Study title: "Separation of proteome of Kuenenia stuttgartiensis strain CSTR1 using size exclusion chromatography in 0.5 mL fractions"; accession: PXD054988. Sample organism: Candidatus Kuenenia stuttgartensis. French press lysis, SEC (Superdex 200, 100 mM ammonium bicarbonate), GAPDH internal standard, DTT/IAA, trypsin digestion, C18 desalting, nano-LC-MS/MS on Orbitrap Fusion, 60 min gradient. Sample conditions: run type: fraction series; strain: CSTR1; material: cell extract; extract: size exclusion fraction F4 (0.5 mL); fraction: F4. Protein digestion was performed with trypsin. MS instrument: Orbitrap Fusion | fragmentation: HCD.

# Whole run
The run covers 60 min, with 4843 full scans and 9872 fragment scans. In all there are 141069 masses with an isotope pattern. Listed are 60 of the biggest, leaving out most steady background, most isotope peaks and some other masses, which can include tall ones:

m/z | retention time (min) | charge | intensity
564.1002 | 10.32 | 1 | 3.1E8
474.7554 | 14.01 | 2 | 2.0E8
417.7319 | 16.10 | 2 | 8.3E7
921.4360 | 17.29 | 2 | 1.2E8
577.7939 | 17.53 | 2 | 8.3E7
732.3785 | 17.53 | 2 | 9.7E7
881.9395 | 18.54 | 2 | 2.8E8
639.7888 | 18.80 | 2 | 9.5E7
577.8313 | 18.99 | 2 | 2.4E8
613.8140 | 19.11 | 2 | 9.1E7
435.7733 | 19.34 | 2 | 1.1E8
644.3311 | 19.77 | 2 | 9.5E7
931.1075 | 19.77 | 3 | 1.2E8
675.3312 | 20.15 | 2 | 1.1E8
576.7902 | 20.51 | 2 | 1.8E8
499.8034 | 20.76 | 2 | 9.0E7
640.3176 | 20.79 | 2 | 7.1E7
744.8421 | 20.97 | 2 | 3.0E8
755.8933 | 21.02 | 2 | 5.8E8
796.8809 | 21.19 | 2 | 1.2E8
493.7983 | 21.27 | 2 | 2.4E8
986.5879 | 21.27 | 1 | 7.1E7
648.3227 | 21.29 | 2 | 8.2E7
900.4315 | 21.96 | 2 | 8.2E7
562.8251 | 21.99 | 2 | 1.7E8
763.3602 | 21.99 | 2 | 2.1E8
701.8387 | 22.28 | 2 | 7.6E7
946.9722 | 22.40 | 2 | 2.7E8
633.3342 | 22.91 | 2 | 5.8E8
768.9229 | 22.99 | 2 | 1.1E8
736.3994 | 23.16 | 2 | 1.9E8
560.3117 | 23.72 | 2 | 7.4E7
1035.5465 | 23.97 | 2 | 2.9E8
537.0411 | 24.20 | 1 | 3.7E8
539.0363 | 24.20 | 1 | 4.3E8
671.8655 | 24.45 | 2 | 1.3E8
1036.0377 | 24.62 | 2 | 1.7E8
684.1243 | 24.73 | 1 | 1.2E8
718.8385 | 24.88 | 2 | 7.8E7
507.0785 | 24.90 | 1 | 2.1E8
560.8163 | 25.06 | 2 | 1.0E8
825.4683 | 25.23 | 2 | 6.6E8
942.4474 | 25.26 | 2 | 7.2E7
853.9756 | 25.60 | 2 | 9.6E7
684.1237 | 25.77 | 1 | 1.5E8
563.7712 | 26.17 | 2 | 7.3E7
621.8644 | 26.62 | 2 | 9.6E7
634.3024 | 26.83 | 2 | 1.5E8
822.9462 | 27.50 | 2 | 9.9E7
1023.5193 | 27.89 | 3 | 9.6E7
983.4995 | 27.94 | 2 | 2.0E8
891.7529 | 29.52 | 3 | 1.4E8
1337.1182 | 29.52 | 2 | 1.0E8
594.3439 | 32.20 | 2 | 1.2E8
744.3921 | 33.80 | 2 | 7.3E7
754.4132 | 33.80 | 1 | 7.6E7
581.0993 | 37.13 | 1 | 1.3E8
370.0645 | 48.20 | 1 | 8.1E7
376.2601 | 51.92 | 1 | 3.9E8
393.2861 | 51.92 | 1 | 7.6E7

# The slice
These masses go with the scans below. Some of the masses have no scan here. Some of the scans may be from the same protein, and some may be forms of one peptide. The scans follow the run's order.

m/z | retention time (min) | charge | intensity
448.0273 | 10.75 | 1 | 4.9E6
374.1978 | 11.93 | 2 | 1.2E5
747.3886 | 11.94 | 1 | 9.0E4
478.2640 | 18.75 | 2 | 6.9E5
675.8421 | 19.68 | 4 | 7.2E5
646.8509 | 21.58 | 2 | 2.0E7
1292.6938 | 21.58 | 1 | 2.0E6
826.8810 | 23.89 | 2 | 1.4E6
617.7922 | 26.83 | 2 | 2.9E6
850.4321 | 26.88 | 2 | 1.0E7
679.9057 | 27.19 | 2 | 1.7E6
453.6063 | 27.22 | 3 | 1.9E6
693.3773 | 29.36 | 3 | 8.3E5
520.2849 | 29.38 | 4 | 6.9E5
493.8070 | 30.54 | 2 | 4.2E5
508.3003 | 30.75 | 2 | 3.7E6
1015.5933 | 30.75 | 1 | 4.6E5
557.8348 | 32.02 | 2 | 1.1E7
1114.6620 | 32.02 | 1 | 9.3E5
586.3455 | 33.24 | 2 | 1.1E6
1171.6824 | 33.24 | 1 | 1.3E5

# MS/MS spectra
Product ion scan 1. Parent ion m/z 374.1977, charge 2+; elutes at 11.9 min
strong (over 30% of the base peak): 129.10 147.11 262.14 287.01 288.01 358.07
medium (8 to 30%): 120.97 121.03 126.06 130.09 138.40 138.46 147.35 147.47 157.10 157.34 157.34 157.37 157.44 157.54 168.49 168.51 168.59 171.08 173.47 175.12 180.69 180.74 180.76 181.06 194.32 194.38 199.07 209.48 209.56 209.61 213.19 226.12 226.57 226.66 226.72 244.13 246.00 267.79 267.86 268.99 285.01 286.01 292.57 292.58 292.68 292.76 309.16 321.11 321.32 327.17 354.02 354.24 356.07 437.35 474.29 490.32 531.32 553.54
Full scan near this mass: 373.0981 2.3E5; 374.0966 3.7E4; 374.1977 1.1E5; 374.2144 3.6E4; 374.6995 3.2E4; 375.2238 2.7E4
Possible peptides:
- ESGVIDK [90%]
Protein: ATP synthase subunit beta (atpD, Q1Q3H0, Kuenenia stuttgartiensis)
Assigned peaks:
- 129.10: y1-H2O
- 130.09: y1-NH3
- 147.11: y1
- 199.07: b2-H2O
- 244.13: y2-H2O
- 262.14: y2
- 474.29: y4
- 531.32: y5

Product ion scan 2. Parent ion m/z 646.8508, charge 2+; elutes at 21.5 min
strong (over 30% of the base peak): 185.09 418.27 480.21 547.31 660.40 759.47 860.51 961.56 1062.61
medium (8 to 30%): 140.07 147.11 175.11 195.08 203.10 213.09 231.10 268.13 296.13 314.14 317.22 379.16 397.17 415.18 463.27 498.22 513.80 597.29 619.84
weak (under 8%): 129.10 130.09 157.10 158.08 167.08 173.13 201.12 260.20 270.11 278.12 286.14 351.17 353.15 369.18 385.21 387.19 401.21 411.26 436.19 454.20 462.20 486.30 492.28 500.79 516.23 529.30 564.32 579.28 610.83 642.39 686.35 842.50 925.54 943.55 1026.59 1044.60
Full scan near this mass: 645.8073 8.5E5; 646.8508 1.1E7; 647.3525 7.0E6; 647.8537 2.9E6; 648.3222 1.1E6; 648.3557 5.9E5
Possible peptides:
- ETTTTVLETGLK [99%]
Protein: ATP synthase subunit beta (atpD, Q1Q3H0, Kuenenia stuttgartiensis)
Assigned peaks:
- 129.10: y1-H2O
- 130.09: y1-NH3
- 147.11: y1
- 173.13: int TV-CO
- 201.12: int TV
- 203.10: a2
- 213.09: b2-H2O
- 231.10: b2
- 260.20: y2
- 314.14: b3-H2O
- 317.22: y3
- 401.21: int LETG
- 415.18: b4-H2O
- 418.27: y4
- 516.23: b5-H2O
- 529.30: y5-H2O
- 547.31: y5
- 642.39: y6-H2O
- 660.40: y6
- 759.47: y7
- 842.50: y8-H2O
- 860.51: y8
- 943.55: y9-H2O
- 961.56: y9
- 1044.60: y10-H2O
- 1062.61: y10

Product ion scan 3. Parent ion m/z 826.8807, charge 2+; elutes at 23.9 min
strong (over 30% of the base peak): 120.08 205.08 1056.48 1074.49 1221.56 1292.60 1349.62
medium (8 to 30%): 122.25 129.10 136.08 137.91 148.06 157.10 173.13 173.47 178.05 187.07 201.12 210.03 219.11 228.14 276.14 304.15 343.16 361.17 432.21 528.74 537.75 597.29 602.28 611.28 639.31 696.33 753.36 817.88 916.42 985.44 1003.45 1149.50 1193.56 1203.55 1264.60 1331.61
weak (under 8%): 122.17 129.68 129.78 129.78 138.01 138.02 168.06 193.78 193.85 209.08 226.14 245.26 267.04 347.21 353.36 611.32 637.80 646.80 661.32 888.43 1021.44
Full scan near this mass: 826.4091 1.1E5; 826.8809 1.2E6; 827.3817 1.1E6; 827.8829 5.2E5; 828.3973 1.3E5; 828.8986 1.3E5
Possible peptides:
- SIATEHGGYSAFAGVGE [99%]
Protein: ATP synthase subunit beta (atpD, Q1Q3H0, Kuenenia stuttgartiensis)
Assigned peaks:
- 120.08: Imm-F
- 129.10: int GV-CO
- 136.08: Imm-Y
- 148.06: y1
- 157.10: int GV
- 173.13: a2
- 187.07: y2-H2O
- 201.12: b2
- 205.08: y2
- 219.11: int AF
- 228.14: int AGV
- 276.14: int FAG
- 304.15: y3
- 343.16: y4-H2O
- 361.17: y4
- 432.21: y5
- 528.74: b11-H2O^2
- 537.75: b11^2
- 602.28: b12-H2O^2
- 611.28: b12^2
- 611.32: a6
- 637.80: b13-H2O^2
- 639.31: b6
- 646.80: b13^2
- 696.33: b7
- 753.36: b8
- 817.88: prec-H2O^2
- 888.43: a9
- 916.42: b9
- 985.44: b10-H2O
- 1003.45: b10
- 1056.48: b11-H2O
- 1074.49: b11
- 1193.56: a12
- 1203.55: b12-H2O
- 1221.56: b12
- 1264.60: a13
- 1292.60: b13
- 1331.61: b14-H2O
- 1349.62: b14

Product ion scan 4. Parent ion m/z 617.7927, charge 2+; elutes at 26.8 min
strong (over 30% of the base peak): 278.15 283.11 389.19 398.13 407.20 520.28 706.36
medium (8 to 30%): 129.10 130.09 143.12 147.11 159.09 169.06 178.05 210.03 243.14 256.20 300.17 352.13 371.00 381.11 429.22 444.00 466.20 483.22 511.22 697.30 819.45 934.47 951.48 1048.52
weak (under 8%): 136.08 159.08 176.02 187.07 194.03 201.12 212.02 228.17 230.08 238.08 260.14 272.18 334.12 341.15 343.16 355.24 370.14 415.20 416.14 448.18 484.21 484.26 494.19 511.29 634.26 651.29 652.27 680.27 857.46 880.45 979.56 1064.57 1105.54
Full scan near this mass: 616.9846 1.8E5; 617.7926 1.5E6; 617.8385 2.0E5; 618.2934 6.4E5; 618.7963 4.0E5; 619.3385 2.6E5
Possible peptides:
- EGNDLWLEMK [99%]
Protein: ATP synthase subunit beta (atpD, Q1Q3H0, Kuenenia stuttgartiensis)
Assigned peaks:
- 129.10: y1-H2O
- 130.09: y1-NH3
- 147.11: y1
- 159.08: a2
- 159.09: Imm-W
- 169.06: b2-H2O
- 187.07: b2
- 230.08: int ND
- 243.14: int LE
- 260.14: y2-H2O
- 272.18: int LW-CO
- 278.15: y2
- 283.11: b3-H2O
- 300.17: int LW
- 343.16: int NDL
- 389.19: y3-H2O
- 398.13: b4-H2O
- 407.20: y3
- 415.20: int DLW
- 416.14: b4
- 429.22: int WLE
- 511.22: b5-H2O
- 520.28: y4
- 697.30: b6-H2O
- 706.36: y5
- 819.45: y6
- 934.47: y7
- 1048.52: y8
- 1105.54: y9

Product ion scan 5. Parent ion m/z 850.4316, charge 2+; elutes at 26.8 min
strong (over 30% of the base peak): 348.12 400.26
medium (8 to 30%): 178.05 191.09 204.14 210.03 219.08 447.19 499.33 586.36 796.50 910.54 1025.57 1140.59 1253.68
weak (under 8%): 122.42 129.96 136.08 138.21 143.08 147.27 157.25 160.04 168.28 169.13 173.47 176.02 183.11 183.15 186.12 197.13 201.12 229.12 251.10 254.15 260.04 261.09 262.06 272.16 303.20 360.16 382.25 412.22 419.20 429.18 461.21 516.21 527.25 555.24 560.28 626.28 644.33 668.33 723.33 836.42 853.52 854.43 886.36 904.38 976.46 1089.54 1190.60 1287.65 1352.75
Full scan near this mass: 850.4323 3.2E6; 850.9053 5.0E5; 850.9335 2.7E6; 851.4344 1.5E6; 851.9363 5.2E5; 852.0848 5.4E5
Possible peptides:
- SMEVLDDGGPISVPVGK [99%]
Protein: ATP synthase subunit beta (atpD, Q1Q3H0, Kuenenia stuttgartiensis)
Assigned peaks:
- 169.13: int VP-CO
- 183.11: int IS-H2O
- 186.12: y2-H2O
- 191.09: a2
- 197.13: int VP
- 201.12: int IS
- 204.14: y2
- 219.08: b2
- 229.12: int EV
- 254.15: int PVG
- 261.09: int ME
- 303.20: y3
- 348.12: b3
- 360.16: int MEV
- 382.25: y4-H2O
- 400.26: y4
- 419.20: a4
- 429.18: b4-H2O
- 447.19: b4
- 499.33: y5
- 560.28: b5
- 586.36: y6
- 796.50: y8
- 853.52: y9
- 886.36: b9-H2O
- 904.38: b9
- 910.54: y10
- 1025.57: y11
- 1140.59: y12
- 1253.68: y13
- 1352.75: y14

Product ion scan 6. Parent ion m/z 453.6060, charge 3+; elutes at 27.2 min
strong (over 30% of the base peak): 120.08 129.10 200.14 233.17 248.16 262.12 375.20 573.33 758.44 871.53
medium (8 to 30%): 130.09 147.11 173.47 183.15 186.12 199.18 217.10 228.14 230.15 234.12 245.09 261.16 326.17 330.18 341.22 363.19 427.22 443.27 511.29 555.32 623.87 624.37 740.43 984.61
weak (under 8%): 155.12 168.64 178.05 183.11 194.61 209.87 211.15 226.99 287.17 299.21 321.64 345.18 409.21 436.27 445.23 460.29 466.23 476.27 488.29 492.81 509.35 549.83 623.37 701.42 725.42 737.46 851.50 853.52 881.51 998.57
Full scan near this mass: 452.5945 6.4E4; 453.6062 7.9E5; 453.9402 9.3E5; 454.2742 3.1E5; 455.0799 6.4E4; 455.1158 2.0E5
Possible peptides:
- IFNLLGKPIDTK [99%]
Protein: ATP synthase subunit beta (atpD, Q1Q3H0, Kuenenia stuttgartiensis)
Assigned peaks:
- 120.08: Imm-F
- 129.10: y1-H2O
- 130.09: y1-NH3
- 147.11: y1
- 183.15: int PI-CO
- 186.12: int GK
- 200.14: int NL-CO
- 211.15: int PI
- 228.14: int NL
- 230.15: y2-H2O
- 233.17: a2
- 234.12: int FN-CO
- 248.16: y2
- 261.16: b2
- 262.12: int FN
- 287.17: y5^2
- 299.21: int LGK
- 326.17: int PID
- 341.22: int NLL
- 345.18: y3-H2O
- 363.19: y3
- 375.20: b3
- 427.22: int PIDT
- 436.27: y8^2
- 460.29: a4
- 476.27: y4
- 488.29: b4
- 492.81: y9^2
- 549.83: y10^2
- 555.32: y5-H2O
- 573.33: y5
- 623.37: y11^2
- 623.87: y11^2 M+1
- 701.42: y6
- 740.43: y7-H2O
- 758.44: y7
- 853.52: y8-H2O
- 871.53: y8
- 984.61: y9

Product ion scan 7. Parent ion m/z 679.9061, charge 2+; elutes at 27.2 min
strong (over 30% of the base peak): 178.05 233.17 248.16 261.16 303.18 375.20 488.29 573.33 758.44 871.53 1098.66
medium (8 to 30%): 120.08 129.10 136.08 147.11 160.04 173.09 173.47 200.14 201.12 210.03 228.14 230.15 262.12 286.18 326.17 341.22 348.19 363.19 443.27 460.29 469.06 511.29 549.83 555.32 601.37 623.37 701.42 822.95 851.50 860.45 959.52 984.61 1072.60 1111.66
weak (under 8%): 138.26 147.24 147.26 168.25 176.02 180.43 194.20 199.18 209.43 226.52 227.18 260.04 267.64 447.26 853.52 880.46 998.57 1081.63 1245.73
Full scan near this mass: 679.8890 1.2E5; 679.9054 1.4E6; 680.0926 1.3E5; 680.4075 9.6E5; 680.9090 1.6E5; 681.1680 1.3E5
Same neutral mass as scan 6, at another charge and at about the same time. The peaks in common include that scan's y3, y5, y6, y7, y8, y9, y10^2 and y11^2.
Possible peptides:
- IFNLLGKPIDTK [99%]
Protein: ATP synthase subunit beta (atpD, Q1Q3H0, Kuenenia stuttgartiensis)
Assigned peaks:
- 120.08: Imm-F
- 129.10: y1-H2O
- 147.11: y1
- 199.18: int LL-CO
- 200.14: int NL-CO
- 227.18: int LL
- 228.14: int NL
- 230.15: y2-H2O
- 233.17: a2
- 248.16: y2
- 261.16: b2
- 262.12: int FN
- 326.17: int PID
- 341.22: int NLL
- 363.19: y3
- 375.20: b3
- 460.29: a4
- 488.29: b4
- 549.83: y10^2
- 555.32: y5-H2O
- 573.33: y5
- 601.37: b5
- 623.37: y11^2
- 701.42: y6
- 758.44: y7
- 853.52: y8-H2O
- 871.53: y8
- 984.61: y9
- 1081.63: y10-NH3
- 1098.66: y10
- 1111.66: b10
- 1245.73: y11

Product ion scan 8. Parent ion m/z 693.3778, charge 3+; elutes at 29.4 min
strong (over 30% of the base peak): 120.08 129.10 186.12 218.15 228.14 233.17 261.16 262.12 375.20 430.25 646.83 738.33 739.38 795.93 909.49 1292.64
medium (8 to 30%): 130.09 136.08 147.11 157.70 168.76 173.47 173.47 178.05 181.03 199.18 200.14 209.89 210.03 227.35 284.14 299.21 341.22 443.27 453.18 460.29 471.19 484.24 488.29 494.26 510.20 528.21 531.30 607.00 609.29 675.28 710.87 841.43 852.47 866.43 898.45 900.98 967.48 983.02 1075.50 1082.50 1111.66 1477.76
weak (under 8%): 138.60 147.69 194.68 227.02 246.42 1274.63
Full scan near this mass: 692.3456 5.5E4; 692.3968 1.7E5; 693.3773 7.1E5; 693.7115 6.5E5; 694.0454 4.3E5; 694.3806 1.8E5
Relative to scan 7, this peptide measures about 719.31 Da heavier. The peaks in common include that scan's b2, b3, b4, b10 and y1. Shifted by that mass, divided by the ion's charge: scan 7's y2 to 967.48 (y8 here), y3 to 1082.50 (y9 here), y5 to 1292.64 (y11 here), y7 to 1477.76 (y13 here), y10^2 to 909.49 (y16^2 here).
Possible peptides:
- IFNLLGKPIDTKEDFEAK [99%]
Protein: ATP synthase subunit beta (atpD, Q1Q3H0, Kuenenia stuttgartiensis)
Assigned peaks:
- 120.08: Imm-F
- 129.10: y1-H2O
- 130.09: y1-NH3
- 147.11: y1
- 186.12: int GK
- 200.14: y2-H2O
- 218.15: y2
- 228.14: int NL
- 233.17: a2
- 261.16: b2
- 262.12: int FN
- 299.21: int LGK
- 341.22: int NLL
- 375.20: b3
- 460.29: a4
- 484.24: y8^2
- 488.29: b4
- 494.26: y4
- 609.29: y5
- 646.83: y11^2
- 710.87: y12^2
- 738.33: y6
- 739.38: y13^2
- 795.93: y14^2
- 852.47: y15^2
- 866.43: y7
- 900.98: y16-NH3^2
- 909.49: y16^2
- 967.48: y8
- 983.02: y17^2
- 1082.50: y9
- 1111.66: b10
- 1274.63: y11-H2O
- 1292.64: y11
- 1477.76: y13

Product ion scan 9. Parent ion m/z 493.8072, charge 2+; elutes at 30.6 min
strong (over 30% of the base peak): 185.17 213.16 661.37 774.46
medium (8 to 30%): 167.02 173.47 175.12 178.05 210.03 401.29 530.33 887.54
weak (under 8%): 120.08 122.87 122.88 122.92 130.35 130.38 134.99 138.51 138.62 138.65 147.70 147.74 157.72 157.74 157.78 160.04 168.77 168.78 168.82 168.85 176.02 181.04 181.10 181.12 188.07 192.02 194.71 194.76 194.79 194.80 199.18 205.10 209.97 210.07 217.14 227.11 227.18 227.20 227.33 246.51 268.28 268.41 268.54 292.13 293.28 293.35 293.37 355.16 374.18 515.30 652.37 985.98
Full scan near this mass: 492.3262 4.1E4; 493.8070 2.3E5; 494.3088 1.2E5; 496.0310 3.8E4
Possible peptides:
- VLIMELIR [99%]
Protein: ATP synthase subunit beta (atpD, Q1Q3H0, Kuenenia stuttgartiensis)
Assigned peaks:
- 175.12: y1
- 185.17: a2
- 199.18: int LI-CO
- 213.16: b2
- 227.18: int LI
- 374.18: int IME
- 401.29: y3
- 530.33: y4
- 661.37: y5
- 774.46: y6
- 887.54: y7

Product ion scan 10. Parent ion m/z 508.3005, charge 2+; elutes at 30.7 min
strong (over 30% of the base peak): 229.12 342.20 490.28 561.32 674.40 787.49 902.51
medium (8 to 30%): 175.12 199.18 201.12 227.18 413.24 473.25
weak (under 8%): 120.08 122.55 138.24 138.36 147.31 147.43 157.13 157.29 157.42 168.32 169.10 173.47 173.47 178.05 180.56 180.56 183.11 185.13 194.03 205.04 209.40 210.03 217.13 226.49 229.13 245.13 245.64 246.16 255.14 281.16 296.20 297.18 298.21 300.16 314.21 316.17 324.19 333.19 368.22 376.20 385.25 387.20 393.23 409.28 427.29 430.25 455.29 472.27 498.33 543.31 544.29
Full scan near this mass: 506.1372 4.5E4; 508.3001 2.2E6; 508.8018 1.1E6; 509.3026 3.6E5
Possible peptides:
- IDLLAPFAR [99%]
Protein: ATP synthase subunit beta (atpD, Q1Q3H0, Kuenenia stuttgartiensis)
Assigned peaks:
- 120.08: Imm-F
- 157.13: int LA-CO
- 169.10: int AP
- 175.12: y1
- 185.13: int LA
- 199.18: int LL-CO
- 201.12: a2
- 217.13: int PF-CO
- 227.18: int LL
- 229.12: b2
- 229.13: y2-NH3
- 245.13: int PF
- 245.64: y4^2
- 246.16: y2
- 281.16: y5^2
- 298.21: int LLA
- 314.21: a3
- 316.17: int APF
- 324.19: b3-H2O
- 342.20: b3
- 376.20: y3-NH3
- 387.20: int APFA
- 393.23: y3
- 413.24: int DLLA
- 427.29: a4
- 455.29: b4
- 472.27: y4-H2O
- 473.25: y4-NH3
- 490.28: y4
- 544.29: y5-NH3
- 561.32: y5
- 674.40: y6
- 787.49: y7
- 902.51: y8

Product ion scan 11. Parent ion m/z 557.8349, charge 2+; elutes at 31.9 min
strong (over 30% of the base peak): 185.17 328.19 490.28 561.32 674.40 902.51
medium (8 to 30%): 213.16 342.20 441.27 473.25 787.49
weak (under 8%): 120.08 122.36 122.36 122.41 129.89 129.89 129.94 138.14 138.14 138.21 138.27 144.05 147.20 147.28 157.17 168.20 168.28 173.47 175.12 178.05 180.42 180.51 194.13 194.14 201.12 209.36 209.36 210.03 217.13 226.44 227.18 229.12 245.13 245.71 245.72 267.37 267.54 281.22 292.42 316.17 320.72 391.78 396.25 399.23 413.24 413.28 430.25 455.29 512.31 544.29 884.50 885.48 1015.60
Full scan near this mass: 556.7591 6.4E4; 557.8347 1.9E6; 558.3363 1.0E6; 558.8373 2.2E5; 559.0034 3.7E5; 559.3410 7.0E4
Relative to scan 10, the neutral mass is about 99.07 Da heavier. Recurring here: scan 10's y1, y4, y5, y6, y7 and y8. Moved by the same mass: scan 10's b2 to 328.19 (b3 here), b3 to 441.27 (b4 here).
Possible peptides:
- VIDLLAPFAR [99%]
Protein: ATP synthase subunit beta (atpD, Q1Q3H0, Kuenenia stuttgartiensis)
Assigned peaks:
- 120.08: Imm-F
- 175.12: y1
- 185.17: a2
- 201.12: int ID-CO
- 213.16: b2
- 217.13: int PF-CO
- 227.18: int LL
- 229.12: int ID
- 245.13: int PF
- 316.17: int APF
- 328.19: b3
- 342.20: int IDL
- 413.24: int DLLA
- 413.28: a4
- 441.27: b4
- 455.29: int IDLL
- 473.25: y4-NH3
- 490.28: y4
- 544.29: y5-NH3
- 561.32: y5
- 674.40: y6
- 787.49: y7
- 884.50: y8-H2O
- 885.48: y8-NH3
- 902.51: y8
- 1015.60: y9

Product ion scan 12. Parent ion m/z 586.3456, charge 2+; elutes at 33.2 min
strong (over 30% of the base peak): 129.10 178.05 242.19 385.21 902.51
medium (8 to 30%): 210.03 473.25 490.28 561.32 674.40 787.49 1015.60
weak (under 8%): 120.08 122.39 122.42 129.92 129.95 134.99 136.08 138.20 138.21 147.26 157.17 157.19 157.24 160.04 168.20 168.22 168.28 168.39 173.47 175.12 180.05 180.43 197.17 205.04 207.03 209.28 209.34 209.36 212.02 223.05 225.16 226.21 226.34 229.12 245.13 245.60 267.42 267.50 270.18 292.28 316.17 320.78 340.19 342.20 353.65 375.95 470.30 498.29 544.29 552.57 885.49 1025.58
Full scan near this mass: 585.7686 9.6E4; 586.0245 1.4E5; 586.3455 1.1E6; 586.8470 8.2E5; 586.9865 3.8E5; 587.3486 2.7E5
Compared with scan 11, this peptide measures about 57.02 Da heavier. The peaks in common include scan 11's y1, y4, y5, y6, y7, y8 and y9. Shifted by that mass: that scan's b2 to 270.18, b3 to 385.21, b4 to 498.29.
Possible peptides:
- [Carbamidomethyl]-VIDLLAPFAR [85%]
- something unlisted [15%]
Protein: ATP synthase subunit beta (atpD, Q1Q3H0, Kuenenia stuttgartiensis)
Assigned peaks:
- 120.08: Imm-F
- 129.10: a1
- 175.12: y1
- 229.12: int ID
- 242.19: a2
- 245.13: int PF
- 270.18: b2
- 316.17: int APF
- 342.20: int IDL
- 385.21: b3
- 470.30: a4
- 473.25: y4-NH3
- 490.28: y4
- 498.29: b4
- 544.29: y5-NH3
- 561.32: y5
- 674.40: y6
- 787.49: y7
- 885.49: y8-NH3
- 902.51: y8
- 1015.60: y9

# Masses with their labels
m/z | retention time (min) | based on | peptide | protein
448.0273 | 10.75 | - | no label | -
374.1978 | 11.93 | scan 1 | ESGVIDK | atpD
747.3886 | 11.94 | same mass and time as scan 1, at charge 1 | ESGVIDK | atpD
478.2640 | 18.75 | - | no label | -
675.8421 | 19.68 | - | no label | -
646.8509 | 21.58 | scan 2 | ETTTTVLETGLK | atpD
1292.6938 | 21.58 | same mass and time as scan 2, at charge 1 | ETTTTVLETGLK | atpD
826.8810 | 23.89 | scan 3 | SIATEHGGYSAFAGVGE | atpD
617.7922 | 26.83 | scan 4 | EGNDLWLEMK | atpD
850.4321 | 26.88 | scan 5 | SMEVLDDGGPISVPVGK | atpD
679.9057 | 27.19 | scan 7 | IFNLLGKPIDTK | atpD
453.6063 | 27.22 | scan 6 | IFNLLGKPIDTK | atpD
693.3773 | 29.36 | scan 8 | IFNLLGKPIDTKEDFEAK | atpD
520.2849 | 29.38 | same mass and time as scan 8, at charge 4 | IFNLLGKPIDTKEDFEAK | atpD
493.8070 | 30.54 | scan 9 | VLIMELIR | atpD
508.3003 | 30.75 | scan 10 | IDLLAPFAR | atpD
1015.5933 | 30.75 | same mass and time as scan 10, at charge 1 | IDLLAPFAR | atpD
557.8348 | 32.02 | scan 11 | VIDLLAPFAR | atpD
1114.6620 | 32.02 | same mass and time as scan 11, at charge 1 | VIDLLAPFAR | atpD
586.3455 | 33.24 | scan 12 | [Carbamidomethyl]-VIDLLAPFAR | atpD
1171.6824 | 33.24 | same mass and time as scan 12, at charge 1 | [Carbamidomethyl]-VIDLLAPFAR | atpD

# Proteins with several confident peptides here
- Scans 1, 2, 3, 4, 5, 6, 7, 8, 9, 10, 11 and 12: 10 peptides of ATP synthase subunit beta (atpD, Q1Q3H0, Kuenenia stuttgartiensis). These scans cover residues 74-90, 96-113, 129-150, 166-190 and 194-210 of its 471 residues.